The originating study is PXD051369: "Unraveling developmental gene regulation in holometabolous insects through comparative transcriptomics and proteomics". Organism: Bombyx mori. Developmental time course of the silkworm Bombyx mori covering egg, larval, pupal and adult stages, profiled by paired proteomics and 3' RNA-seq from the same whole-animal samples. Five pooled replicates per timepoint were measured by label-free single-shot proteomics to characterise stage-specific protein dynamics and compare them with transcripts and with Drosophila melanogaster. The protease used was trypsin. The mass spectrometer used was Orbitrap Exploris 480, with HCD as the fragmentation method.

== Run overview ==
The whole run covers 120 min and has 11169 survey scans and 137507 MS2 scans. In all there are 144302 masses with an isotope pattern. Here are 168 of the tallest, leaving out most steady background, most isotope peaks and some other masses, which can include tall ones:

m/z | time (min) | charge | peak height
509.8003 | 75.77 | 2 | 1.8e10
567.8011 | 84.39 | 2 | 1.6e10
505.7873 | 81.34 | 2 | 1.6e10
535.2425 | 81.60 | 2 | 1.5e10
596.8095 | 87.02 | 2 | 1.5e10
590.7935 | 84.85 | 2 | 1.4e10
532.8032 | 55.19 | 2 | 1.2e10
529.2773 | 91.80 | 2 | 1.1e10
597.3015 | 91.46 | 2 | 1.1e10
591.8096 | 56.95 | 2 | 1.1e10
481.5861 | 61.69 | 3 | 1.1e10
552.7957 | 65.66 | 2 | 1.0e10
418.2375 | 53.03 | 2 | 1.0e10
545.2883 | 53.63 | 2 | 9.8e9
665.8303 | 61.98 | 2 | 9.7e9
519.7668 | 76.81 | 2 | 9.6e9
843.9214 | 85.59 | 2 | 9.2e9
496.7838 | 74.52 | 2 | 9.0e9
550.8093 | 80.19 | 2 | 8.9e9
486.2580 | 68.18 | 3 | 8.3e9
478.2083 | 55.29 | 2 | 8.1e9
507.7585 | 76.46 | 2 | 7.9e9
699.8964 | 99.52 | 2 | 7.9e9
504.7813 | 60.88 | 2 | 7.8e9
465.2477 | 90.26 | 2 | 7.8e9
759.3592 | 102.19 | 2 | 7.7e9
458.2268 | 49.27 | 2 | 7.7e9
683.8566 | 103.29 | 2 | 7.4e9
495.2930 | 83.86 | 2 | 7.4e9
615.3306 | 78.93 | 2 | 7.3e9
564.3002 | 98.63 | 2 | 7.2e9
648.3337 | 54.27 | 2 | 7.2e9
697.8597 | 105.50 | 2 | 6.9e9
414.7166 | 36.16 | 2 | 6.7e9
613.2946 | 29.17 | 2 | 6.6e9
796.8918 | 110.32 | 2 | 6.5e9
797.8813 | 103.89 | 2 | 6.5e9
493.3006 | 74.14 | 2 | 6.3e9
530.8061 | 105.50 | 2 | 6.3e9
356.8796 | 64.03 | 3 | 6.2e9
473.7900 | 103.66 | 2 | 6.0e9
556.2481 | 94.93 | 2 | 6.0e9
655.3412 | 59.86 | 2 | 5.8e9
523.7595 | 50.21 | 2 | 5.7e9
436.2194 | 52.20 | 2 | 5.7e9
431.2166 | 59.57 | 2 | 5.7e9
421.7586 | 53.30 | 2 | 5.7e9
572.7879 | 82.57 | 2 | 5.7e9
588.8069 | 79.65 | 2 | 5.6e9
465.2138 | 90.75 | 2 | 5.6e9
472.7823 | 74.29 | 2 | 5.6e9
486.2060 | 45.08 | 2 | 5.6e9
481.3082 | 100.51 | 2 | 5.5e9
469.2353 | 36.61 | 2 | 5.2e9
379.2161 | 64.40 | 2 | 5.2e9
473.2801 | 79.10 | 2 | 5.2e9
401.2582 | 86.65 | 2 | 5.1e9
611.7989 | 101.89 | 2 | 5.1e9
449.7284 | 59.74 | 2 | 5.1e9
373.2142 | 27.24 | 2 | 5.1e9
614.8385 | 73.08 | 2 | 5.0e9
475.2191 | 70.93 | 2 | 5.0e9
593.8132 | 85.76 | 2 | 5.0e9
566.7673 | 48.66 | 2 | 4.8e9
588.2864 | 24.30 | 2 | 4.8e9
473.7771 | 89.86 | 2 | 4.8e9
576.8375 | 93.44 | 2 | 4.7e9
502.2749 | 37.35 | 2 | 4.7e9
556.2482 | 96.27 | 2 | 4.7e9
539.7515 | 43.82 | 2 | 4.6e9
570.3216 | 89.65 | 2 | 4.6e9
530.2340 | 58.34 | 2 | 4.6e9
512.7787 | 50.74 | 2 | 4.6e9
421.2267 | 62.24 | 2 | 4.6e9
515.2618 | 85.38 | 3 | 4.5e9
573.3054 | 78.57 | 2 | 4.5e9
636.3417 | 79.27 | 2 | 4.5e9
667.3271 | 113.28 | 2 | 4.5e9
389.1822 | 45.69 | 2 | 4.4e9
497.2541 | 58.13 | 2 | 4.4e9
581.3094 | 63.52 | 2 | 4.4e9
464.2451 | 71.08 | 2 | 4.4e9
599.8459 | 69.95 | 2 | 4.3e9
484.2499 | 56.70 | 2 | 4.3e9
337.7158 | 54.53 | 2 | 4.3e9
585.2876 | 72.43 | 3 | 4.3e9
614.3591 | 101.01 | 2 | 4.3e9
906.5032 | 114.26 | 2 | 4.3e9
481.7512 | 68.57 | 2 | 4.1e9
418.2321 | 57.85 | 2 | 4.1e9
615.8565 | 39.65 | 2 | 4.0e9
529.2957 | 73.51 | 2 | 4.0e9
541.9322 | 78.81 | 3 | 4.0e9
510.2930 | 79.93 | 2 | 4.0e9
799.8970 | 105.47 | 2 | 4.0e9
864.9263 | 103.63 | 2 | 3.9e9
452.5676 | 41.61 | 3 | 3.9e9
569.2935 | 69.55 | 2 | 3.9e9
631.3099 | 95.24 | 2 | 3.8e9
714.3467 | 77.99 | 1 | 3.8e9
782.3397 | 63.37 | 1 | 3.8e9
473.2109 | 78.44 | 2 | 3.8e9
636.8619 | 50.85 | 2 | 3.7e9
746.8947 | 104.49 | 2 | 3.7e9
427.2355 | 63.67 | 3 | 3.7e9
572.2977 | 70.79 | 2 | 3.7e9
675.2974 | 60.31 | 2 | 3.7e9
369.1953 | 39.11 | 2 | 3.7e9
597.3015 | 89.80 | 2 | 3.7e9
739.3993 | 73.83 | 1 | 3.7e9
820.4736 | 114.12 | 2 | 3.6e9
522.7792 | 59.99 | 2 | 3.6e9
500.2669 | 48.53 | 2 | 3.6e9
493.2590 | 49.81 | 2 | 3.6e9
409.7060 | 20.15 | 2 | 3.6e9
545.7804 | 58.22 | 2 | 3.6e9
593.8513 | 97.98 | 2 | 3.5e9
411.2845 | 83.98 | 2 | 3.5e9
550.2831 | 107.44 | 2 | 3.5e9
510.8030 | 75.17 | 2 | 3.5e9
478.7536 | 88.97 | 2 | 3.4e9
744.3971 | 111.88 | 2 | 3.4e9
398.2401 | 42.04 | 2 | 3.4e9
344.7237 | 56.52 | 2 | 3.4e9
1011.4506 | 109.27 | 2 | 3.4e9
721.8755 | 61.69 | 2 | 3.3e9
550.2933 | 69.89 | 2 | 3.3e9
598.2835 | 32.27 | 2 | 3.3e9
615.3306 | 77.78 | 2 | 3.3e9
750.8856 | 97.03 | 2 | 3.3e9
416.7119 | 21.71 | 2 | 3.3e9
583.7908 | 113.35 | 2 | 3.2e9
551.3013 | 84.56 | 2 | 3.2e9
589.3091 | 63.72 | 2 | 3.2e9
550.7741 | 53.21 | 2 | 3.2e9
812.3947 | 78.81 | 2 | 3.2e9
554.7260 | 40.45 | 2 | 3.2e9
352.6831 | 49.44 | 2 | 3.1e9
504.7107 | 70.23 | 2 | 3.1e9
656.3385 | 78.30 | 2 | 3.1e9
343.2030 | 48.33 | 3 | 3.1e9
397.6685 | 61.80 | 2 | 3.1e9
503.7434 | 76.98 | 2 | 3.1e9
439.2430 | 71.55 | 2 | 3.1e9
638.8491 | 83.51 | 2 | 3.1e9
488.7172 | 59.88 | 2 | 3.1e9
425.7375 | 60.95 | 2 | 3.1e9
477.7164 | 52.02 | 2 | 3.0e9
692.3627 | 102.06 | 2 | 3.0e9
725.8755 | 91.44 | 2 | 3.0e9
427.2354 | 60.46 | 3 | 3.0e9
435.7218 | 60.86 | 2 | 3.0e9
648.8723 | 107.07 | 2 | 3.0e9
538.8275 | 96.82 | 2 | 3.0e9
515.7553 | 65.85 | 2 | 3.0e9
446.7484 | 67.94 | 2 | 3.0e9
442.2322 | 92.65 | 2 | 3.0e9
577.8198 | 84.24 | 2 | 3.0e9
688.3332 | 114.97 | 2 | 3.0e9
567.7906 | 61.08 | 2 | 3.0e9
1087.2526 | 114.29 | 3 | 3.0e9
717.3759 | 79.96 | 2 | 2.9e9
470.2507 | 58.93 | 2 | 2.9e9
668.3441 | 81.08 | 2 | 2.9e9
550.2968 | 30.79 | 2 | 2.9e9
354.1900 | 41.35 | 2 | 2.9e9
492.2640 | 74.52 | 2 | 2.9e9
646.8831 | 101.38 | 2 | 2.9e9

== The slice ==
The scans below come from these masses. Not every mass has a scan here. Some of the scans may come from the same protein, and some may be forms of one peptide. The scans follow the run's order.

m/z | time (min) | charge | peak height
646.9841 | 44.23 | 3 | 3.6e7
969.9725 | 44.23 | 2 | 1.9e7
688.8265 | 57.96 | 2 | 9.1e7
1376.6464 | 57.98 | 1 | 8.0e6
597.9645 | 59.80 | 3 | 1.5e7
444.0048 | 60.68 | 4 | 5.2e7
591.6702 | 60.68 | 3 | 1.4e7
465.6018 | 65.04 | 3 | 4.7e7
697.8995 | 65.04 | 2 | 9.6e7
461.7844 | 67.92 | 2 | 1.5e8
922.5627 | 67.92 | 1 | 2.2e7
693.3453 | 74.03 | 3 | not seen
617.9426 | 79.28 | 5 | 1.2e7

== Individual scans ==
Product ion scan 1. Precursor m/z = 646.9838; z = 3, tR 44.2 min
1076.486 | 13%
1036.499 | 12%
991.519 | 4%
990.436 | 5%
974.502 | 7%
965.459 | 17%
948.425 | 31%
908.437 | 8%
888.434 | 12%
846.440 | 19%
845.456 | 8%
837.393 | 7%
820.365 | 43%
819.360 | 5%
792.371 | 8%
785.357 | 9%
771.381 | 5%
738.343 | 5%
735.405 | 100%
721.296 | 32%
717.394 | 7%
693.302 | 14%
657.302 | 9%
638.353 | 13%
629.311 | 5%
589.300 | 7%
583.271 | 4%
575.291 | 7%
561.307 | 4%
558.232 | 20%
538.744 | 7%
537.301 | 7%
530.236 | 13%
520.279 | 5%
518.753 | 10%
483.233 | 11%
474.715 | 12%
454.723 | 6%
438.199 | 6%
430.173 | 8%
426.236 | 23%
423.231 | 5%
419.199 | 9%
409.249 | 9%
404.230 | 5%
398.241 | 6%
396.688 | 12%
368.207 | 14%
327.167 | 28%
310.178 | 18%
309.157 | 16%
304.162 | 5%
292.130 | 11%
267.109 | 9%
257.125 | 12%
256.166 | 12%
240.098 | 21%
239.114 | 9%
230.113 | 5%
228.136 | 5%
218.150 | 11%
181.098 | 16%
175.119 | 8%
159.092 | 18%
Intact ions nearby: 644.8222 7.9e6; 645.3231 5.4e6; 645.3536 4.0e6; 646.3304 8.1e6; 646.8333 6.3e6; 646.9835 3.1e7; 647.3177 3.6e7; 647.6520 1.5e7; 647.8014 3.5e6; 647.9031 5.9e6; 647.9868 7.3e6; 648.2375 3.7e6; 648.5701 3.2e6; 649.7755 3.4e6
Proposed peptide: YQEHYVQQQPTQVYK (0.99)
Protein: DUF243 domain-containing protein (100379330, A0A8R2HN22)
Fragment ions:
1076.486 | 13% [b8]
1036.499 | 12% [?]
991.519 | 4% [y8]
990.436 | 5% [?]
974.502 | 7% [y8-NH3]
965.459 | 17% [?]
948.425 | 31% [b7]
908.437 | 8% [?]
888.434 | 12% [y14++]
846.440 | 19% [y7-NH3]
845.456 | 8% [y7-H2O]
837.393 | 7% [?]
820.365 | 43% [b6]
819.360 | 5% [?]
792.371 | 8% [a6]
785.357 | 9% [?]
771.381 | 5% [?]
738.343 | 5% [?]
735.405 | 100% [y6]
721.296 | 32% [b5]
717.394 | 7% [y6-H2O]
693.302 | 14% [a5]
657.302 | 9% [?]
638.353 | 13% [y5]
629.311 | 5% [?]
589.300 | 7% [PTQVY internal]
583.271 | 4% [?]
575.291 | 7% [?]
561.307 | 4% [?]
558.232 | 20% [b4]
538.744 | 7% [b8++]
537.301 | 7% [y4]
530.236 | 13% [b8-NH3++]
520.279 | 5% [y4-NH3]
518.753 | 10% [?]
483.233 | 11% [?]
474.715 | 12% [b7++]
454.723 | 6% [?]
438.199 | 6% [?]
430.173 | 8% [EHY internal]
426.236 | 23% [PTQV internal]
423.231 | 5% [y7-H2O++]
419.199 | 9% [?]
409.249 | 9% [y3]
404.230 | 5% [?]
398.241 | 6% [?]
396.688 | 12% [?]
368.207 | 14% [y6++]
327.167 | 28% [QPT internal]
310.178 | 18% [y2]
309.157 | 16% [QPT-H2O internal]
304.162 | 5% [?]
292.130 | 11% [b2]
267.109 | 9% [EH internal]
257.125 | 12% [QQ internal]
256.166 | 12% [?]
240.098 | 21% [?]
239.114 | 9% [EH-CO internal]
230.113 | 5% [TQ internal]
228.136 | 5% [VQ internal]
218.150 | 11% [?]
181.098 | 16% [?]
175.119 | 8% [?]
159.092 | 18% [?]

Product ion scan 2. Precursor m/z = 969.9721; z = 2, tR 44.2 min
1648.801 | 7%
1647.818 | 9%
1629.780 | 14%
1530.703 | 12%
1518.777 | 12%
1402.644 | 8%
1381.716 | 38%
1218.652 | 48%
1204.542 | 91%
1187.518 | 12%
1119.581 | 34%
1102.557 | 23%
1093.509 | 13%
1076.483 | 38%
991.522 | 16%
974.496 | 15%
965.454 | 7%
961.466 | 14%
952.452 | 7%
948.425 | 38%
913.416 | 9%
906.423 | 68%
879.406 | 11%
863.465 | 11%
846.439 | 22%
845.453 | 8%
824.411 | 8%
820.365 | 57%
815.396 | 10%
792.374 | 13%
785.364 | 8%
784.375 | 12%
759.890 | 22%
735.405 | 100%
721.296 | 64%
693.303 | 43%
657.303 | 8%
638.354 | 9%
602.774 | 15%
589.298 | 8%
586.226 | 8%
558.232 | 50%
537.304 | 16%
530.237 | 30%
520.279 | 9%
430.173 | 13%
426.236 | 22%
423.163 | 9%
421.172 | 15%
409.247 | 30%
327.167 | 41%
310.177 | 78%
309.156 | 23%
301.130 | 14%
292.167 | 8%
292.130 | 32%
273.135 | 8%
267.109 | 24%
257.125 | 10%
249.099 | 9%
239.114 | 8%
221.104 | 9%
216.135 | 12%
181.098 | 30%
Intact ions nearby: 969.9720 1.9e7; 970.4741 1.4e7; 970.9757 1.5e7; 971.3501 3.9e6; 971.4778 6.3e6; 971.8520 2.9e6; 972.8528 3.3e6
The same neutral mass as scan 1, in a different charge state and at about the same time. Shared peaks include that scan's b7, b8, y2, y3, y4, y5, y6 and y8.
Proposed peptide: YQEHYVQQQPTQVYK (0.99)
Protein: DUF243 domain-containing protein (100379330, A0A8R2HN22)
Fragment ions:
1648.801 | 7% [?]
1647.818 | 9% [y13]
1629.780 | 14% [b13]
1530.703 | 12% [b12]
1518.777 | 12% [y12]
1402.644 | 8% [b11]
1381.716 | 38% [y11]
1218.652 | 48% [y10]
1204.542 | 91% [b9]
1187.518 | 12% [b9-NH3]
1119.581 | 34% [y9]
1102.557 | 23% [y9-NH3]
1093.509 | 13% [?]
1076.483 | 38% [b8]
991.522 | 16% [y8]
974.496 | 15% [y8-NH3]
965.454 | 7% [?]
961.466 | 14% [prec-NH3++]
952.452 | 7% [?]
948.425 | 38% [b7]
913.416 | 9% [?]
906.423 | 68% [?]
879.406 | 11% [?]
863.465 | 11% [y7]
846.439 | 22% [y7-NH3]
845.453 | 8% [y7-H2O]
824.411 | 8% [y13++]
820.365 | 57% [b6]
815.396 | 10% [b13++]
792.374 | 13% [a6]
785.364 | 8% [?]
784.375 | 12% [?]
759.890 | 22% [y12++]
735.405 | 100% [y6]
721.296 | 64% [b5]
693.303 | 43% [a5]
657.303 | 8% [?]
638.354 | 9% [y5]
602.774 | 15% [b9++]
589.298 | 8% [PTQVY internal]
586.226 | 8% [?]
558.232 | 50% [b4]
537.304 | 16% [y4]
530.237 | 30% [b8-NH3++]
520.279 | 9% [y4-NH3]
430.173 | 13% [EHY internal]
426.236 | 22% [PTQV internal]
423.163 | 9% [?]
421.172 | 15% [b3]
409.247 | 30% [y3]
327.167 | 41% [QPT internal]
310.177 | 78% [y2]
309.156 | 23% [QPT-H2O internal]
301.130 | 14% [HY internal]
292.167 | 8% [y2-H2O]
292.130 | 32% [b2]
273.135 | 8% [HY-CO internal]
267.109 | 24% [EH internal]
257.125 | 10% [QQ internal]
249.099 | 9% [EH-H2O internal]
239.114 | 8% [EH-CO internal]
221.104 | 9% [?]
216.135 | 12% [?]
181.098 | 30% [?]

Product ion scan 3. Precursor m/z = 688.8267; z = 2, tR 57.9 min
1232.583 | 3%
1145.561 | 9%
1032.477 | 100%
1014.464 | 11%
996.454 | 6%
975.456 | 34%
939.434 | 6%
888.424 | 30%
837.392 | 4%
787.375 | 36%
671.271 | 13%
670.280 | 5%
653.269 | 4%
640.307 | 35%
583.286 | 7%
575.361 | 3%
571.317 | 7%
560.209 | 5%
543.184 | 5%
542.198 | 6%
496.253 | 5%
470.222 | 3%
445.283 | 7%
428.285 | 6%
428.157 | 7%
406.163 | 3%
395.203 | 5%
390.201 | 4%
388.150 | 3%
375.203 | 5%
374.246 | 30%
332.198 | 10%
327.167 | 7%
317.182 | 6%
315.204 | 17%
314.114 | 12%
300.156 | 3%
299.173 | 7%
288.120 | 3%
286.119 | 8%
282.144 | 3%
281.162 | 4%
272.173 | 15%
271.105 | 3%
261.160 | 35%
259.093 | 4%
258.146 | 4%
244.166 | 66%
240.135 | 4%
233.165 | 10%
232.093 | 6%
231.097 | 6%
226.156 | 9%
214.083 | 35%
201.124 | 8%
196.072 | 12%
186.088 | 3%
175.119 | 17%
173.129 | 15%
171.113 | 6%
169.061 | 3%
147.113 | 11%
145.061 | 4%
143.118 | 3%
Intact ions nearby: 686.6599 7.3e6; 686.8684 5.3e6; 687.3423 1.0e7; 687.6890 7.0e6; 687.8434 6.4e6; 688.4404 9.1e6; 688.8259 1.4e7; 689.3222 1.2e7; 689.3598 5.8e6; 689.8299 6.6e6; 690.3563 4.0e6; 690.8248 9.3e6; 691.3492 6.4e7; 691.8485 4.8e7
Proposed peptide: GSSLGSTFGSTGYR (0.99)
Protein: DUF243 domain-containing protein (100379330, A0A8R2HN22)
Fragment ions:
1232.583 | 3% [y12]
1145.561 | 9% [y11]
1032.477 | 100% [y10]
1014.464 | 11% [y10-H2O]
996.454 | 6% [?]
975.456 | 34% [y9]
939.434 | 6% [?]
888.424 | 30% [y8]
837.392 | 4% [?]
787.375 | 36% [y7]
671.271 | 13% [?]
670.280 | 5% [?]
653.269 | 4% [?]
640.307 | 35% [y6]
583.286 | 7% [y5]
575.361 | 3% [?]
571.317 | 7% [?]
560.209 | 5% [?]
543.184 | 5% [?]
542.198 | 6% [?]
496.253 | 5% [y4]
470.222 | 3% [?]
445.283 | 7% [?]
428.285 | 6% [?]
428.157 | 7% [?]
406.163 | 3% [?]
395.203 | 5% [y3]
390.201 | 4% [?]
388.150 | 3% [?]
375.203 | 5% [?]
374.246 | 30% [?]
332.198 | 10% [?]
327.167 | 7% [b4-H2O]
317.182 | 6% [?]
315.204 | 17% [?]
314.114 | 12% [?]
300.156 | 3% [?]
299.173 | 7% [?]
288.120 | 3% [?]
286.119 | 8% [?]
282.144 | 3% [?]
281.162 | 4% [?]
272.173 | 15% [?]
271.105 | 3% [?]
261.160 | 35% [?]
259.093 | 4% [?]
258.146 | 4% [SLG internal]
244.166 | 66% [?]
240.135 | 4% [SLG-H2O internal]
233.165 | 10% [?]
232.093 | 6% [b3]
231.097 | 6% [?]
226.156 | 9% [?]
214.083 | 35% [b3-H2O]
201.124 | 8% [SL internal]
196.072 | 12% [?]
186.088 | 3% [?]
175.119 | 17% [y1]
173.129 | 15% [SL-CO internal]
171.113 | 6% [LG internal]
169.061 | 3% [?]
147.113 | 11% [?]
145.061 | 4% [b2]
143.118 | 3% [LG-CO internal]

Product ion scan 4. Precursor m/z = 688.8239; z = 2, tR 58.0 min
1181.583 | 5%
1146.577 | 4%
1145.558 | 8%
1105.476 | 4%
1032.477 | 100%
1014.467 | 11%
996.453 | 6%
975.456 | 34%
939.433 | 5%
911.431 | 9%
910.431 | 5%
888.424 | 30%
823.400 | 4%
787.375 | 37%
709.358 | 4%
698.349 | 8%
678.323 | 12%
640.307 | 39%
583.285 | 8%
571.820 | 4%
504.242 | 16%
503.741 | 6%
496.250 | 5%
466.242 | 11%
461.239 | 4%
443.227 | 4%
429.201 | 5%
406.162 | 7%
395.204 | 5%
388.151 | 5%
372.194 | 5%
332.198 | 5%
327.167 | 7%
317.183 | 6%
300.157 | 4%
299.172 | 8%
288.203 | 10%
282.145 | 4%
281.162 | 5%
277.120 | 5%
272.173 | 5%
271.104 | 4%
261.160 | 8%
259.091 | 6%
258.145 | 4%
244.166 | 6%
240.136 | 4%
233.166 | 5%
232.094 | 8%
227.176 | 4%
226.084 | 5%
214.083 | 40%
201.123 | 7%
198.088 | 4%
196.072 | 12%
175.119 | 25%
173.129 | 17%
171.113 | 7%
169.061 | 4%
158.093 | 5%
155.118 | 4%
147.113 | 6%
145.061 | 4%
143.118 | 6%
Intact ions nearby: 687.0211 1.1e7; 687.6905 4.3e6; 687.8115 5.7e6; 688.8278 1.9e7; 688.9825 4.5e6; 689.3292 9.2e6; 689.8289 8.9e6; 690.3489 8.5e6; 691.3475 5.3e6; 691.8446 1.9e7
Same precursor as scan 3 and at about the same time. The peaks in common include scan 3's y4, y5, y6, y7, y8, y9, y10 and y11.
Proposed peptide: GSSLGSTFGSTGYR (0.99)
Protein: DUF243 domain-containing protein (100379330, A0A8R2HN22)
Fragment ions:
1181.583 | 5% [?]
1146.577 | 4% [?]
1145.558 | 8% [y11]
1105.476 | 4% [?]
1032.477 | 100% [y10]
1014.467 | 11% [y10-H2O]
996.453 | 6% [?]
975.456 | 34% [y9]
939.433 | 5% [?]
911.431 | 9% [?]
910.431 | 5% [?]
888.424 | 30% [y8]
823.400 | 4% [?]
787.375 | 37% [y7]
709.358 | 4% [?]
698.349 | 8% [?]
678.323 | 12% [?]
640.307 | 39% [y6]
583.285 | 8% [y5]
571.820 | 4% [?]
504.242 | 16% [?]
503.741 | 6% [?]
496.250 | 5% [y4]
466.242 | 11% [?]
461.239 | 4% [?]
443.227 | 4% [?]
429.201 | 5% [?]
406.162 | 7% [?]
395.204 | 5% [y3]
388.151 | 5% [?]
372.194 | 5% [?]
332.198 | 5% [?]
327.167 | 7% [b4-H2O]
317.183 | 6% [?]
300.157 | 4% [?]
299.172 | 8% [?]
288.203 | 10% [?]
282.145 | 4% [?]
281.162 | 5% [?]
277.120 | 5% [?]
272.173 | 5% [?]
271.104 | 4% [?]
261.160 | 8% [?]
259.091 | 6% [?]
258.145 | 4% [SLG internal]
244.166 | 6% [?]
240.136 | 4% [SLG-H2O internal]
233.166 | 5% [?]
232.094 | 8% [b3]
227.176 | 4% [?]
226.084 | 5% [?]
214.083 | 40% [b3-H2O]
201.123 | 7% [SL internal]
198.088 | 4% [?]
196.072 | 12% [?]
175.119 | 25% [y1]
173.129 | 17% [SL-CO internal]
171.113 | 7% [LG internal]
169.061 | 4% [?]
158.093 | 5% [y1-NH3]
155.118 | 4% [?]
147.113 | 6% [?]
145.061 | 4% [b2]
143.118 | 6% [LG-CO internal]

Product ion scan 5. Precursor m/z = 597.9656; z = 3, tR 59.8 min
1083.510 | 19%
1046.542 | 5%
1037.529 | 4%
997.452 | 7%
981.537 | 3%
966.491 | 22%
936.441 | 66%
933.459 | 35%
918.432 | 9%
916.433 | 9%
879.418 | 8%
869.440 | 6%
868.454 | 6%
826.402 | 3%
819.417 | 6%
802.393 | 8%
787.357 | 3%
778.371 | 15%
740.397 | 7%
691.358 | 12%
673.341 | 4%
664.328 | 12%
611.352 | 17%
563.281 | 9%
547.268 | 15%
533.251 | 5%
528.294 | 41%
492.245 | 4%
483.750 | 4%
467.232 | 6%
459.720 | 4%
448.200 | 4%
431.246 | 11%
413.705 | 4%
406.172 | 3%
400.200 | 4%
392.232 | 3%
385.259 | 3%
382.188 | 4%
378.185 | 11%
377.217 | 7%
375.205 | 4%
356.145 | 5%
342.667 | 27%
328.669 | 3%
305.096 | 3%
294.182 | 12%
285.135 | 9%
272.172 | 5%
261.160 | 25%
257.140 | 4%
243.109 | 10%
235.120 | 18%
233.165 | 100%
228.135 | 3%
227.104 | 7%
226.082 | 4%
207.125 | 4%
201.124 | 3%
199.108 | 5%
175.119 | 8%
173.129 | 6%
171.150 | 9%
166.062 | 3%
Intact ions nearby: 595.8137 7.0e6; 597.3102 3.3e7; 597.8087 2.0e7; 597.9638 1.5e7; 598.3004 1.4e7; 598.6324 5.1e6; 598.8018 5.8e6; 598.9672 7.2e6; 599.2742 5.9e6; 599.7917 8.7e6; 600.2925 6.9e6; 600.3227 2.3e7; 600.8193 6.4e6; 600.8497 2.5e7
Proposed peptide: HFYVHAAPEEPEIPR (0.99)
Protein: DUF243 domain-containing protein (100379330, A0A8R2HN22)
Fragment ions:
1083.510 | 19% [?]
1046.542 | 5% [?]
1037.529 | 4% [y9]
997.452 | 7% [?]
981.537 | 3% [?]
966.491 | 22% [y8]
936.441 | 66% [?]
933.459 | 35% [?]
918.432 | 9% [?]
916.433 | 9% [?]
879.418 | 8% [?]
869.440 | 6% [y7]
868.454 | 6% [?]
826.402 | 3% [b7]
819.417 | 6% [?]
802.393 | 8% [?]
787.357 | 3% [?]
778.371 | 15% [?]
740.397 | 7% [y6]
691.358 | 12% [?]
673.341 | 4% [?]
664.328 | 12% [?]
611.352 | 17% [y5]
563.281 | 9% [?]
547.268 | 15% [b4]
533.251 | 5% [?]
528.294 | 41% [?]
492.245 | 4% [?]
483.750 | 4% [y8++]
467.232 | 6% [?]
459.720 | 4% [?]
448.200 | 4% [b3]
431.246 | 11% [?]
413.705 | 4% [b7++]
406.172 | 3% [?]
400.200 | 4% [YVH internal]
392.232 | 3% [?]
385.259 | 3% [y3]
382.188 | 4% [?]
378.185 | 11% [b6++]
377.217 | 7% [?]
375.205 | 4% [?]
356.145 | 5% [PEE internal]
342.667 | 27% [b5++]
328.669 | 3% [?]
305.096 | 3% [?]
294.182 | 12% [?]
285.135 | 9% [b2]
272.172 | 5% [y2]
261.160 | 25% [?]
257.140 | 4% [a2]
243.109 | 10% [?]
235.120 | 18% [?]
233.165 | 100% [?]
228.135 | 3% [?]
227.104 | 7% [?]
226.082 | 4% [?]
207.125 | 4% [?]
201.124 | 3% [?]
199.108 | 5% [?]
175.119 | 8% [y1]
173.129 | 6% [?]
171.150 | 9% [?]
166.062 | 3% [?]

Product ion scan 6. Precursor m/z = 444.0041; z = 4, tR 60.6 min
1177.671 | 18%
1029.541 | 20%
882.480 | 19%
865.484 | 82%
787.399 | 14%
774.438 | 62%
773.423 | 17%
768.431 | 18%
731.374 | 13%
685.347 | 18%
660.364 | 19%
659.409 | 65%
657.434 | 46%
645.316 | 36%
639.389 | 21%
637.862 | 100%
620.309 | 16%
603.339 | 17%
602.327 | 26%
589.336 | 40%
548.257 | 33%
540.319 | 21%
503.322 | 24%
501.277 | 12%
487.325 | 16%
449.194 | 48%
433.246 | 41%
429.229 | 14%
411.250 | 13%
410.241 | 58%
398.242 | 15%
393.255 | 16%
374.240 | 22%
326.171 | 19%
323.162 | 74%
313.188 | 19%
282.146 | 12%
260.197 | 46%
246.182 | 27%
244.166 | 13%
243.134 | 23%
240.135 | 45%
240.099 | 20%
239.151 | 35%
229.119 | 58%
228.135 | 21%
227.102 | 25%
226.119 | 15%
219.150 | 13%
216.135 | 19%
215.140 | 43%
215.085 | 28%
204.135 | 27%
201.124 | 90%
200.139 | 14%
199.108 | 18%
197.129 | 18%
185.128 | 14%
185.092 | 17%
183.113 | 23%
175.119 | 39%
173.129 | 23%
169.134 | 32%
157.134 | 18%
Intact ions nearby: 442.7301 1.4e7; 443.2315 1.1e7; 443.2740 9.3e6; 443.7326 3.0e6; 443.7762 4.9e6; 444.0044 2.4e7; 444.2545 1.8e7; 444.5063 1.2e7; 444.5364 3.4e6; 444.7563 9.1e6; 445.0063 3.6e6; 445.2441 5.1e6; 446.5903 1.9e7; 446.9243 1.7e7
Proposed peptide: IEQKPPSKPEVFFVK (0.99)
Protein: DUF243 domain-containing protein (100379330, A0A8R2HN22)
Fragment ions:
1177.671 | 18% [y10]
1029.541 | 20% [?]
882.480 | 19% [?]
865.484 | 82% [y7]
787.399 | 14% [?]
774.438 | 62% [?]
773.423 | 17% [?]
768.431 | 18% [y6]
731.374 | 13% [?]
685.347 | 18% [?]
660.364 | 19% [?]
659.409 | 65% [?]
657.434 | 46% [?]
645.316 | 36% [?]
639.389 | 21% [y5]
637.862 | 100% [y11++]
620.309 | 16% [PEVFF internal]
603.339 | 17% [?]
602.327 | 26% [?]
589.336 | 40% [y10++]
548.257 | 33% [?]
540.319 | 21% [y4]
503.322 | 24% [?]
501.277 | 12% [?]
487.325 | 16% [?]
449.194 | 48% [?]
433.246 | 41% [y7++]
429.229 | 14% [?]
411.250 | 13% [?]
410.241 | 58% [KPPS internal]
398.242 | 15% [?]
393.255 | 16% [?]
374.240 | 22% [?]
326.171 | 19% [PEV internal]
323.162 | 74% [?]
313.188 | 19% [PSK internal]
282.146 | 12% [PPS internal]
260.197 | 46% [?]
246.182 | 27% [y2]
244.166 | 13% [?]
243.134 | 23% [b2]
240.135 | 45% [?]
240.099 | 20% [?]
239.151 | 35% [?]
229.119 | 58% [?]
228.135 | 21% [?]
227.102 | 25% [?]
226.119 | 15% [?]
219.150 | 13% [?]
216.135 | 19% [?]
215.140 | 43% [a2]
215.085 | 28% [?]
204.135 | 27% [?]
201.124 | 90% [?]
200.139 | 14% [?]
199.108 | 18% [?]
197.129 | 18% [y3++]
185.128 | 14% [?]
185.092 | 17% [?]
183.113 | 23% [?]
175.119 | 39% [?]
173.129 | 23% [?]
169.134 | 32% [?]
157.134 | 18% [?]

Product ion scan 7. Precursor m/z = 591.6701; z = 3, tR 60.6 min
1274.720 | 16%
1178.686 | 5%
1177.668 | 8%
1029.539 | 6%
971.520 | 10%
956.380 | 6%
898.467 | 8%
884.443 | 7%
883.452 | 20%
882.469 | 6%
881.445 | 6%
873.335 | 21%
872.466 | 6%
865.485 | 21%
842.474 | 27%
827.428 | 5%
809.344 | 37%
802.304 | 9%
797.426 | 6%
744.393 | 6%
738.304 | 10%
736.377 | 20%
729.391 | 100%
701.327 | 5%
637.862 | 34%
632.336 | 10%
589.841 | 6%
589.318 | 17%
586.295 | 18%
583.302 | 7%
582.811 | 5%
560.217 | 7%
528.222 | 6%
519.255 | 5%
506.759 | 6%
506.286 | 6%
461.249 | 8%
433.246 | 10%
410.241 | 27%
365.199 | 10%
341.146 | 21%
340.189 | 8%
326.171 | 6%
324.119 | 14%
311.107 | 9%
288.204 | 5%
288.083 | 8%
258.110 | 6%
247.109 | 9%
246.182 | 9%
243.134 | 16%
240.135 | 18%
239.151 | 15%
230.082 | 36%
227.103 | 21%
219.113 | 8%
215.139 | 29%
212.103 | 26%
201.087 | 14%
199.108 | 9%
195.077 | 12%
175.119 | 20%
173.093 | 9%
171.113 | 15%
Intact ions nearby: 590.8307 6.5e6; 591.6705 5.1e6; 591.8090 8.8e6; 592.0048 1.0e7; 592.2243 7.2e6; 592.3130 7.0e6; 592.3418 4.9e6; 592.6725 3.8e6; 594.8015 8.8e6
The same neutral mass as scan 6, at another charge and at about the same time. Recurring here: that scan's b2, y2, y7, y7++, y10 and y11++.
Proposed peptide: IEQKPPSKPEVFFVK (0.90)
Protein: DUF243 domain-containing protein (100379330, A0A8R2HN22)
Fragment ions:
1274.720 | 16% [y11]
1178.686 | 5% [?]
1177.668 | 8% [y10]
1029.539 | 6% [?]
971.520 | 10% [?]
956.380 | 6% [?]
898.467 | 8% [?]
884.443 | 7% [?]
883.452 | 20% [?]
882.469 | 6% [?]
881.445 | 6% [?]
873.335 | 21% [?]
872.466 | 6% [?]
865.485 | 21% [y7]
842.474 | 27% [?]
827.428 | 5% [?]
809.344 | 37% [?]
802.304 | 9% [?]
797.426 | 6% [?]
744.393 | 6% [?]
738.304 | 10% [?]
736.377 | 20% [?]
729.391 | 100% [?]
701.327 | 5% [?]
637.862 | 34% [y11++]
632.336 | 10% [?]
589.841 | 6% [?]
589.318 | 17% [?]
586.295 | 18% [?]
583.302 | 7% [?]
582.811 | 5% [?]
560.217 | 7% [?]
528.222 | 6% [?]
519.255 | 5% [?]
506.759 | 6% [?]
506.286 | 6% [?]
461.249 | 8% [?]
433.246 | 10% [y7++]
410.241 | 27% [?]
365.199 | 10% [?]
341.146 | 21% [?]
340.189 | 8% [?]
326.171 | 6% [?]
324.119 | 14% [?]
311.107 | 9% [?]
288.204 | 5% [?]
288.083 | 8% [?]
258.110 | 6% [?]
247.109 | 9% [?]
246.182 | 9% [y2]
243.134 | 16% [b2]
240.135 | 18% [?]
239.151 | 15% [?]
230.082 | 36% [?]
227.103 | 21% [?]
219.113 | 8% [?]
215.139 | 29% [a2]
212.103 | 26% [?]
201.087 | 14% [?]
199.108 | 9% [?]
195.077 | 12% [?]
175.119 | 20% [?]
173.093 | 9% [?]
171.113 | 15% [?]

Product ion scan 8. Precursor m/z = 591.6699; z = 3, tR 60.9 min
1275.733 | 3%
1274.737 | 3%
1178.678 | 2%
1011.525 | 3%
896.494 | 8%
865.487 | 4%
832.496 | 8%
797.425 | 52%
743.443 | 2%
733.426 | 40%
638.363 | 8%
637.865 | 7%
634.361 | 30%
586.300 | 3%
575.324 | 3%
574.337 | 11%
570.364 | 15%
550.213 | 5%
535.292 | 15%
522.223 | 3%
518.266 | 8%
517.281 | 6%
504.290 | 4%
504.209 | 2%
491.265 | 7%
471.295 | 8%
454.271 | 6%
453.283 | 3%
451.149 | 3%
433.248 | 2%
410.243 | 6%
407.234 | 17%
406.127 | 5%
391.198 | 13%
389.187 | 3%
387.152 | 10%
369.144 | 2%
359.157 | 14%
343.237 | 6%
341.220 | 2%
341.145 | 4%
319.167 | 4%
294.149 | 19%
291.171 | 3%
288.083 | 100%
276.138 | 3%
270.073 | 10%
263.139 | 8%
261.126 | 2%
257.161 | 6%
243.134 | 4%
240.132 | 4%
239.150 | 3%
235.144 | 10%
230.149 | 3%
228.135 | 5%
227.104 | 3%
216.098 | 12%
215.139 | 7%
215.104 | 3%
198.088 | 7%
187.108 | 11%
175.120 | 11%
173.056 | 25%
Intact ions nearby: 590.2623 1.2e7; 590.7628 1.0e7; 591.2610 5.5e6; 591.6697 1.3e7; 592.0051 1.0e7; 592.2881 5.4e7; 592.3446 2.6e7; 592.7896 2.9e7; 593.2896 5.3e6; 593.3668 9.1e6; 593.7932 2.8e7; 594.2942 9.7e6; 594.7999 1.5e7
The same neutral mass as scan 6, in a different charge state and at about the same time. Recurring here: that scan's b2, y7, y7++ and y11++.
Proposed peptide: IEQKPPSKPEVFFVK (0.60)
Protein: DUF243 domain-containing protein (100379330, A0A8R2HN22), if the peptide is right
Fragment ions:
1275.733 | 3% [y11 M+1]
1274.737 | 3% [y11]
1178.678 | 2% [?]
1011.525 | 3% [?]
896.494 | 8% [?]
865.487 | 4% [y7]
832.496 | 8% [?]
797.425 | 52% [?]
743.443 | 2% [?]
733.426 | 40% [?]
638.363 | 8% [y11++ M+1]
637.865 | 7% [y11++]
634.361 | 30% [?]
586.300 | 3% [?]
575.324 | 3% [?]
574.337 | 11% [?]
570.364 | 15% [?]
550.213 | 5% [?]
535.292 | 15% [?]
522.223 | 3% [?]
518.266 | 8% [?]
517.281 | 6% [?]
504.290 | 4% [?]
504.209 | 2% [?]
491.265 | 7% [?]
471.295 | 8% [?]
454.271 | 6% [?]
453.283 | 3% [?]
451.149 | 3% [?]
433.248 | 2% [y7++]
410.243 | 6% [?]
407.234 | 17% [?]
406.127 | 5% [?]
391.198 | 13% [?]
389.187 | 3% [?]
387.152 | 10% [?]
369.144 | 2% [?]
359.157 | 14% [?]
343.237 | 6% [?]
341.220 | 2% [?]
341.145 | 4% [?]
319.167 | 4% [?]
294.149 | 19% [?]
291.171 | 3% [?]
288.083 | 100% [?]
276.138 | 3% [?]
270.073 | 10% [?]
263.139 | 8% [?]
261.126 | 2% [?]
257.161 | 6% [?]
243.134 | 4% [b2]
240.132 | 4% [?]
239.150 | 3% [?]
235.144 | 10% [?]
230.149 | 3% [?]
228.135 | 5% [?]
227.104 | 3% [?]
216.098 | 12% [?]
215.139 | 7% [a2]
215.104 | 3% [?]
198.088 | 7% [?]
187.108 | 11% [?]
175.120 | 11% [?]
173.056 | 25% [?]

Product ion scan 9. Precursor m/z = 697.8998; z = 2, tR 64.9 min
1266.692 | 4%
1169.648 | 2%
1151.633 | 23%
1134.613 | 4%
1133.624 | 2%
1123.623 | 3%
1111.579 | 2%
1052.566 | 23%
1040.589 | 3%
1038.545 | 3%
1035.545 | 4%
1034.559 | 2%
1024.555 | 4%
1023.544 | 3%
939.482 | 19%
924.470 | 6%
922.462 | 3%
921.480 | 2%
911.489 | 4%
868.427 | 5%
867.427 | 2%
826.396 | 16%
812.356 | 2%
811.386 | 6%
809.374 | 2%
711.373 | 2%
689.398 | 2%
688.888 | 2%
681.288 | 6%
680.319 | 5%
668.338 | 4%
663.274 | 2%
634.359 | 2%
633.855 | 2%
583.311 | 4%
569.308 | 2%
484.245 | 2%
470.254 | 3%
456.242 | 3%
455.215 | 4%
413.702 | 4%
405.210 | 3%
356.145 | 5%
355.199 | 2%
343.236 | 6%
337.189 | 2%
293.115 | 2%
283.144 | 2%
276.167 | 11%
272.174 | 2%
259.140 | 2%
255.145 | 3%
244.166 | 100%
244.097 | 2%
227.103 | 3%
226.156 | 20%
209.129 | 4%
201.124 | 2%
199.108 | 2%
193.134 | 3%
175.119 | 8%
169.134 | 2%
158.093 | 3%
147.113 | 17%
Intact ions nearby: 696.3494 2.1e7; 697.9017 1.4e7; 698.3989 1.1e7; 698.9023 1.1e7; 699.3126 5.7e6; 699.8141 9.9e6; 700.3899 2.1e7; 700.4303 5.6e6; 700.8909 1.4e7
Proposed peptide: KPEEVQDILVPK (0.99)
Protein: DUF243 domain-containing protein (100379330, A0A8R2HN22)
Fragment ions:
1266.692 | 4% [y11]
1169.648 | 2% [y10]
1151.633 | 23% [b10]
1134.613 | 4% [b10-NH3]
1133.624 | 2% [b10-H2O]
1123.623 | 3% [?]
1111.579 | 2% [?]
1052.566 | 23% [b9]
1040.589 | 3% [?]
1038.545 | 3% [?]
1035.545 | 4% [b9-NH3]
1034.559 | 2% [b9-H2O]
1024.555 | 4% [?]
1023.544 | 3% [?]
939.482 | 19% [b8]
924.470 | 6% [?]
922.462 | 3% [b8-NH3]
921.480 | 2% [b8-H2O]
911.489 | 4% [a8]
868.427 | 5% [?]
867.427 | 2% [?]
826.396 | 16% [b7]
812.356 | 2% [?]
811.386 | 6% [?]
809.374 | 2% [b7-NH3]
711.373 | 2% [b6]
689.398 | 2% [?]
688.888 | 2% [prec-H2O++]
681.288 | 6% [?]
680.319 | 5% [?]
668.338 | 4% [?]
663.274 | 2% [?]
634.359 | 2% [y11++ M+1]
633.855 | 2% [y11++]
583.311 | 4% [b5]
569.308 | 2% [?]
484.245 | 2% [b4]
470.254 | 3% [?]
456.242 | 3% [?]
455.215 | 4% [PEEV internal]
413.702 | 4% [b7++]
405.210 | 3% [?]
356.145 | 5% [PEE internal]
355.199 | 2% [b3]
343.236 | 6% [y3]
337.189 | 2% [b3-H2O]
293.115 | 2% [?]
283.144 | 2% [?]
276.167 | 11% [?]
272.174 | 2% [?]
259.140 | 2% [?]
255.145 | 3% [?]
244.166 | 100% [y2]
244.097 | 2% [?]
227.103 | 3% [PE internal]
226.156 | 20% [b2]
209.129 | 4% [b2-NH3]
201.124 | 2% [?]
199.108 | 2% [PE-CO internal]
193.134 | 3% [?]
175.119 | 8% [?]
169.134 | 2% [?]
158.093 | 3% [?]
147.113 | 17% [y1]

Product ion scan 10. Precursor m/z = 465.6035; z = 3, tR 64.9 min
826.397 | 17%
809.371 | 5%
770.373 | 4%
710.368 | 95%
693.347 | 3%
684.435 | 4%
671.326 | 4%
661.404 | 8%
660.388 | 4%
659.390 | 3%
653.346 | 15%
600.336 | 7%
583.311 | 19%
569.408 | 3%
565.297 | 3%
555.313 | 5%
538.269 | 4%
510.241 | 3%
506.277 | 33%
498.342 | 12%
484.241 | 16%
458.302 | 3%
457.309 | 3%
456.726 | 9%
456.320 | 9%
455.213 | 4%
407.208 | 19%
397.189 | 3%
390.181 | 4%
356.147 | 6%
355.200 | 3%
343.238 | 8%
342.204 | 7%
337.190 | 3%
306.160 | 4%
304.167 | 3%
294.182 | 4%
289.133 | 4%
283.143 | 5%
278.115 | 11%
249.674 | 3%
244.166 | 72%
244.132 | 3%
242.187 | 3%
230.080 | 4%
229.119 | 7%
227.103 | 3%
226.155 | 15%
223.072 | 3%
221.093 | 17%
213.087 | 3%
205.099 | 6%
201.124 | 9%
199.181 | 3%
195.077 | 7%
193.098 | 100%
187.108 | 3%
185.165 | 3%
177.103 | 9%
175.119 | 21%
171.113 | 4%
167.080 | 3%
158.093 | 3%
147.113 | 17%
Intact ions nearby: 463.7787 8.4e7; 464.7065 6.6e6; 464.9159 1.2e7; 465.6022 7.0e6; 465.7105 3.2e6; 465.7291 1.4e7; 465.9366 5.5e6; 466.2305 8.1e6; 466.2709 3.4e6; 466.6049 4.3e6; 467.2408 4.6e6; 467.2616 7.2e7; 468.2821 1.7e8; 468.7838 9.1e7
The same neutral mass as scan 9, in a different charge state and at about the same time. The peaks in common include scan 9's b2, b3, b4, b5, b7, y1, y2 and y3.
Proposed peptide: KPEEVQDILVPK (0.99)
Protein: DUF243 domain-containing protein (100379330, A0A8R2HN22)
Fragment ions:
826.397 | 17% [b7]
809.371 | 5% [b7-NH3]
770.373 | 4% [?]
710.368 | 95% [?]
693.347 | 3% [?]
684.435 | 4% [y6]
671.326 | 4% [?]
661.404 | 8% [?]
660.388 | 4% [?]
659.390 | 3% [?]
653.346 | 15% [?]
600.336 | 7% [?]
583.311 | 19% [b5]
569.408 | 3% [y5]
565.297 | 3% [b5-H2O]
555.313 | 5% [a5]
538.269 | 4% [?]
510.241 | 3% [?]
506.277 | 33% [?]
498.342 | 12% [?]
484.241 | 16% [b4]
458.302 | 3% [?]
457.309 | 3% [?]
456.726 | 9% [?]
456.320 | 9% [y4]
455.213 | 4% [PEEV internal]
407.208 | 19% [?]
397.189 | 3% [?]
390.181 | 4% [?]
356.147 | 6% [PEE internal]
355.200 | 3% [b3]
343.238 | 8% [y3]
342.204 | 7% [DIL internal]
337.190 | 3% [b3-H2O]
306.160 | 4% [?]
304.167 | 3% [?]
294.182 | 4% [?]
289.133 | 4% [?]
283.143 | 5% [?]
278.115 | 11% [?]
249.674 | 3% [?]
244.166 | 72% [y2]
244.132 | 3% [?]
242.187 | 3% [?]
230.080 | 4% [?]
229.119 | 7% [?]
227.103 | 3% [?]
226.155 | 15% [b2]
223.072 | 3% [?]
221.093 | 17% [?]
213.087 | 3% [?]
205.099 | 6% [?]
201.124 | 9% [?]
199.181 | 3% [?]
195.077 | 7% [?]
193.098 | 100% [?]
187.108 | 3% [?]
185.165 | 3% [?]
177.103 | 9% [?]
175.119 | 21% [?]
171.113 | 4% [?]
167.080 | 3% [?]
158.093 | 3% [?]
147.113 | 17% [y1]
Probable second peptide in the scan: GYGFVTMR [z=2] - y1 175.119, b2 221.093, b3 278.115, y2 306.160, y3 407.208, y4 506.277, y5 653.346, y6 710.368

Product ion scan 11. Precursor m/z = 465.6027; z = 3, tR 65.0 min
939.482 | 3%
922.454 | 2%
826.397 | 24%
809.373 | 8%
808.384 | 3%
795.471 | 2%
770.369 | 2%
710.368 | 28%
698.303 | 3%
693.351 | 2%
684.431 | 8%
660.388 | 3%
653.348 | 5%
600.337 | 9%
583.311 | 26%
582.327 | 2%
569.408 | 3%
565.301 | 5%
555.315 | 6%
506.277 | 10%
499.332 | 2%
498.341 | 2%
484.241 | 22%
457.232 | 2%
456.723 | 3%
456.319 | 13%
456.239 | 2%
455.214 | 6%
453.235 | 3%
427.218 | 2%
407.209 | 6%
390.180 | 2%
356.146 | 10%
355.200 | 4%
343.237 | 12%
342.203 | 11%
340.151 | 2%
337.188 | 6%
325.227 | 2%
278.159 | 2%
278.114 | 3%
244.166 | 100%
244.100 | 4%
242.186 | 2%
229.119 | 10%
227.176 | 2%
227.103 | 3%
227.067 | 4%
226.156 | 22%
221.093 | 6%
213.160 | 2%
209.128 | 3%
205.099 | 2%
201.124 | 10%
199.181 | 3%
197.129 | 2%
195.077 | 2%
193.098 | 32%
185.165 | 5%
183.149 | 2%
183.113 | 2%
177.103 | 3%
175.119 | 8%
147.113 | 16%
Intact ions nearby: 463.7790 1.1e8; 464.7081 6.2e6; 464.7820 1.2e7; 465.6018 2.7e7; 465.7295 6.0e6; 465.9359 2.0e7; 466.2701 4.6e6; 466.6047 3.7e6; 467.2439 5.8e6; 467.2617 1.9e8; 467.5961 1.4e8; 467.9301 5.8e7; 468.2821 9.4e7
The same neutral mass as scan 9, at another charge and at about the same time. The peaks in common include scan 9's b3, b4, b5, b7, b8, y1, y2 and y3.
Proposed peptide: KPEEVQDILVPK (0.99)
Protein: DUF243 domain-containing protein (100379330, A0A8R2HN22)
Fragment ions:
939.482 | 3% [b8]
922.454 | 2% [b8-NH3]
826.397 | 24% [b7]
809.373 | 8% [b7-NH3]
808.384 | 3% [b7-H2O]
795.471 | 2% [y7-NH3]
770.369 | 2% [?]
710.368 | 28% [?]
698.303 | 3% [PEEVQD internal]
693.351 | 2% [?]
684.431 | 8% [y6]
660.388 | 3% [?]
653.348 | 5% [?]
600.337 | 9% [?]
583.311 | 26% [b5]
582.327 | 2% [?]
569.408 | 3% [y5]
565.301 | 5% [b5-H2O]
555.315 | 6% [a5]
506.277 | 10% [?]
499.332 | 2% [?]
498.341 | 2% [?]
484.241 | 22% [b4]
457.232 | 2% [?]
456.723 | 3% [?]
456.319 | 13% [y4]
456.239 | 2% [?]
455.214 | 6% [PEEV internal]
453.235 | 3% [?]
427.218 | 2% [?]
407.209 | 6% [?]
390.180 | 2% [?]
356.146 | 10% [PEE internal]
355.200 | 4% [b3]
343.237 | 12% [y3]
342.203 | 11% [DIL internal]
340.151 | 2% [?]
337.188 | 6% [b3-H2O]
325.227 | 2% [y3-H2O]
278.159 | 2% [?]
278.114 | 3% [?]
244.166 | 100% [y2]
244.100 | 4% [?]
242.186 | 2% [?]
229.119 | 10% [EV internal]
227.176 | 2% [IL internal]
227.103 | 3% [PE internal]
227.067 | 4% [?]
226.156 | 22% [b2]
221.093 | 6% [?]
213.160 | 2% [LV internal]
209.128 | 3% [b2-NH3]
205.099 | 2% [?]
201.124 | 10% [EV-CO internal]
199.181 | 3% [IL-CO internal]
197.129 | 2% [VP internal]
195.077 | 2% [?]
193.098 | 32% [?]
185.165 | 5% [LV-CO internal]
183.149 | 2% [?]
183.113 | 2% [?]
177.103 | 3% [?]
175.119 | 8% [?]
147.113 | 16% [y1]
Probable second peptide in the scan: GYGFVTMR [z=2] - y1 175.119, b2 221.093, b3 278.114, y3 407.209, y4 506.277, y5 653.348, y6 710.368

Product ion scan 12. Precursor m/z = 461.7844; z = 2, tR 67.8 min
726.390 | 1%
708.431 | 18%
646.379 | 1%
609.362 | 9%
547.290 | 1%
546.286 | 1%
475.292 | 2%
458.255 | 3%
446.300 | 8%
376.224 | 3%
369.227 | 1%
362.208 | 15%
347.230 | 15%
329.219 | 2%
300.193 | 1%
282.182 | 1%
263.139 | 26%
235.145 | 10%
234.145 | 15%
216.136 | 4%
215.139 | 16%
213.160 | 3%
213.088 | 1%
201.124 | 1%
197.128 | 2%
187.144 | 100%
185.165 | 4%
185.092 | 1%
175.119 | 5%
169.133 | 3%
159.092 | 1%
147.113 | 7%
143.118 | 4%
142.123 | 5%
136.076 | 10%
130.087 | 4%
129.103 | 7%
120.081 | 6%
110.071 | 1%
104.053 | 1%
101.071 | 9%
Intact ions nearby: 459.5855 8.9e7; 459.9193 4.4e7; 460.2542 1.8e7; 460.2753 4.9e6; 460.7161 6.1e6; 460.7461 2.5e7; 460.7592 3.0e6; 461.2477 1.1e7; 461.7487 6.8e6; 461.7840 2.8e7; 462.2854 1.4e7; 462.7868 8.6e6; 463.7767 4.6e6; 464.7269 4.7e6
Proposed peptide: TIVYVLSK (0.99)
Protein: DUF243 domain-containing protein (100379330, A0A8R2HN22)
Fragment ions:
726.390 | 1% [?]
708.431 | 18% [y6]
646.379 | 1% [?]
609.362 | 9% [y5]
547.290 | 1% [?]
546.286 | 1% [?]
475.292 | 2% [IVYV internal]
458.255 | 3% [?]
446.300 | 8% [y4]
376.224 | 3% [IVY internal]
369.227 | 1% [?]
362.208 | 15% [VYV internal]
347.230 | 15% [y3]
329.219 | 2% [y3-H2O]
300.193 | 1% [VLS internal]
282.182 | 1% [VLS-H2O internal]
263.139 | 26% [VY internal]
235.145 | 10% [VY-CO internal]
234.145 | 15% [y2]
216.136 | 4% [y2-H2O]
215.139 | 16% [b2]
213.160 | 3% [IV internal]
213.088 | 1% [?]
201.124 | 1% [LS internal]
197.128 | 2% [b2-H2O]
187.144 | 100% [a2]
185.165 | 4% [IV-CO internal]
185.092 | 1% [?]
175.119 | 5% [?]
169.133 | 3% [?]
159.092 | 1% [?]
147.113 | 7% [y1]
143.118 | 4% [?]
142.123 | 5% [?]
136.076 | 10% [immonium Y]
130.087 | 4% [y1-NH3]
129.103 | 7% [y1-H2O]
120.081 | 6% [?]
110.071 | 1% [?]
104.053 | 1% [?]
101.071 | 9% [?]

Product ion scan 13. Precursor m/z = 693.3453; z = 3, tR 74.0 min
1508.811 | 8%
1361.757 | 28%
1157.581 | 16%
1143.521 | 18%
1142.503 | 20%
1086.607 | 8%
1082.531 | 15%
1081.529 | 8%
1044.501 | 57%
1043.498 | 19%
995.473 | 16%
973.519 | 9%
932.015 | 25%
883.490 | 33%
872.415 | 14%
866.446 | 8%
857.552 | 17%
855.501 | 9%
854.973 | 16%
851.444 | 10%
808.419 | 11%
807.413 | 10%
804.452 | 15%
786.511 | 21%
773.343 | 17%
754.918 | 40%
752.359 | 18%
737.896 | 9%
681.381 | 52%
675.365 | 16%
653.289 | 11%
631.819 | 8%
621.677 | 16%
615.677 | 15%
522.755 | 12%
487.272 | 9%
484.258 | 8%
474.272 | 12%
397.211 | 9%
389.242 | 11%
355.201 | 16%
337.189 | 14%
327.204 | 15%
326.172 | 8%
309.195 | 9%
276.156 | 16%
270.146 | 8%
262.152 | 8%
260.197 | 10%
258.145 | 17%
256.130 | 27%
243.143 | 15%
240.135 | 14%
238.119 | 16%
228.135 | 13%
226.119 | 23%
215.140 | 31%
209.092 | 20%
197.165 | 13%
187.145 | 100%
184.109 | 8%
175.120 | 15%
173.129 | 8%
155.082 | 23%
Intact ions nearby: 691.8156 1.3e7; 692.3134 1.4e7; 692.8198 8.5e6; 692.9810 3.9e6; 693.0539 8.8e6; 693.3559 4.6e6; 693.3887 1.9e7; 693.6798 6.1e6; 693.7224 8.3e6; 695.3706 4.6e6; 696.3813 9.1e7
Proposed peptide: NKEDSQAVINNIVNDYNK (0.90)
Protein: DUF243 domain-containing protein (100379330, A0A8R2HN22)
Fragment ions:
1508.811 | 8% [?]
1361.757 | 28% [?]
1157.581 | 16% [?]
1143.521 | 18% [?]
1142.503 | 20% [?]
1086.607 | 8% [?]
1082.531 | 15% [?]
1081.529 | 8% [b10-H2O]
1044.501 | 57% [?]
1043.498 | 19% [?]
995.473 | 16% [?]
973.519 | 9% [?]
932.015 | 25% [?]
883.490 | 33% [?]
872.415 | 14% [b8]
866.446 | 8% [?]
857.552 | 17% [?]
855.501 | 9% [?]
854.973 | 16% [?]
851.444 | 10% [?]
808.419 | 11% [?]
807.413 | 10% [?]
804.452 | 15% [?]
786.511 | 21% [?]
773.343 | 17% [b7]
754.918 | 40% [?]
752.359 | 18% [y6]
737.896 | 9% [?]
681.381 | 52% [?]
675.365 | 16% [?]
653.289 | 11% [y5]
631.819 | 8% [?]
621.677 | 16% [?]
615.677 | 15% [?]
522.755 | 12% [?]
487.272 | 9% [?]
484.258 | 8% [?]
474.272 | 12% [?]
397.211 | 9% [?]
389.242 | 11% [?]
355.201 | 16% [?]
337.189 | 14% [?]
327.204 | 15% [?]
326.172 | 8% [?]
309.195 | 9% [?]
276.156 | 16% [?]
270.146 | 8% [?]
262.152 | 8% [?]
260.197 | 10% [?]
258.145 | 17% [?]
256.130 | 27% [?]
243.143 | 15% [b2]
240.135 | 14% [?]
238.119 | 16% [?]
228.135 | 13% [?]
226.119 | 23% [b2-NH3]
215.140 | 31% [?]
209.092 | 20% [?]
197.165 | 13% [?]
187.145 | 100% [?]
184.109 | 8% [?]
175.120 | 15% [?]
173.129 | 8% [?]
155.082 | 23% [?]

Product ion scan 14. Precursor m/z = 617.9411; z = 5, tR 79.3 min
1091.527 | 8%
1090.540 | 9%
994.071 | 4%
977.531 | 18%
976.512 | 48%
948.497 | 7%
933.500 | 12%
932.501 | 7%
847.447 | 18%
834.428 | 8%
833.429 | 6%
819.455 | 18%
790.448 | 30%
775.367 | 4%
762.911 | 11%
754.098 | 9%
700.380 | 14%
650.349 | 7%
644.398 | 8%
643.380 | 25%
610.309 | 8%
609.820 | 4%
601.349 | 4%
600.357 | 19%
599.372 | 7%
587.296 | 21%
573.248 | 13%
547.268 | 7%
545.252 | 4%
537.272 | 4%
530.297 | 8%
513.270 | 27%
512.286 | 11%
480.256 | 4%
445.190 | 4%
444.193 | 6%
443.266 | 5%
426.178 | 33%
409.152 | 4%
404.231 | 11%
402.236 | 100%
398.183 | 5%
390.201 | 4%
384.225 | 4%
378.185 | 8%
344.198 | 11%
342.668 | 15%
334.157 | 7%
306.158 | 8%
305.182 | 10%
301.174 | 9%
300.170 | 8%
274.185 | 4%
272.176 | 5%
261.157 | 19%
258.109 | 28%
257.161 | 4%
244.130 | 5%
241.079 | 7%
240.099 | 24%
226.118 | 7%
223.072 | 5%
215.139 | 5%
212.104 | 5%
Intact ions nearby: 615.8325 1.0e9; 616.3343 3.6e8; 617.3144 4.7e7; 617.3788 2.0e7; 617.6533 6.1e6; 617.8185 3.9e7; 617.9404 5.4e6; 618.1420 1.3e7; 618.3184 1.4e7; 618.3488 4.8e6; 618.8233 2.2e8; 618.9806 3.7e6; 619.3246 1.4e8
Proposed peptide: unidentified
A peptide near this m/z would explain some peaks: RAPFDLFENK [z=2] - y2 261.157, y3 390.201, b5 587.296, y5 650.349, b6 700.380, b7 847.447

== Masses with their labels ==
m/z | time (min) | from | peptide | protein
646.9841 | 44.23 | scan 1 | YQEHYVQQQPTQVYK | DUF243 domain-containing protein (A0A8R2HN22)
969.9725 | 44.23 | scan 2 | YQEHYVQQQPTQVYK | DUF243 domain-containing protein (A0A8R2HN22)
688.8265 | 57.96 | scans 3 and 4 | GSSLGSTFGSTGYR | DUF243 domain-containing protein (A0A8R2HN22)
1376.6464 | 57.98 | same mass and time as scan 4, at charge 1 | GSSLGSTFGSTGYR | DUF243 domain-containing protein (A0A8R2HN22)
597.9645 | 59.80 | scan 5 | HFYVHAAPEEPEIPR | DUF243 domain-containing protein (A0A8R2HN22)
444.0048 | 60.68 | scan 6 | IEQKPPSKPEVFFVK | DUF243 domain-containing protein (A0A8R2HN22)
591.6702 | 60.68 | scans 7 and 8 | IEQKPPSKPEVFFVK | DUF243 domain-containing protein (A0A8R2HN22)
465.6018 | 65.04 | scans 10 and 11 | KPEEVQDILVPK | DUF243 domain-containing protein (A0A8R2HN22)
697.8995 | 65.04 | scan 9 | KPEEVQDILVPK | DUF243 domain-containing protein (A0A8R2HN22)
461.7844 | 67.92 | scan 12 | TIVYVLSK | DUF243 domain-containing protein (A0A8R2HN22)
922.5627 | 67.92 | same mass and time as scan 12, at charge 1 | TIVYVLSK | DUF243 domain-containing protein (A0A8R2HN22)
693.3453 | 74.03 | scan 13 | NKEDSQAVINNIVNDYNK | DUF243 domain-containing protein (A0A8R2HN22)
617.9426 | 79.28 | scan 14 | not assigned | -

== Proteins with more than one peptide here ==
- Scans 1, 2, 3, 4, 5, 6, 7, 9, 10, 11, 12 and 13: 7 peptides of DUF243 domain-containing protein (100379330, A0A8R2HN22). These scans cover residues 105-118, 204-233, 274-308 and 311-328 of its 489 residues. Scan 8 may belong here too.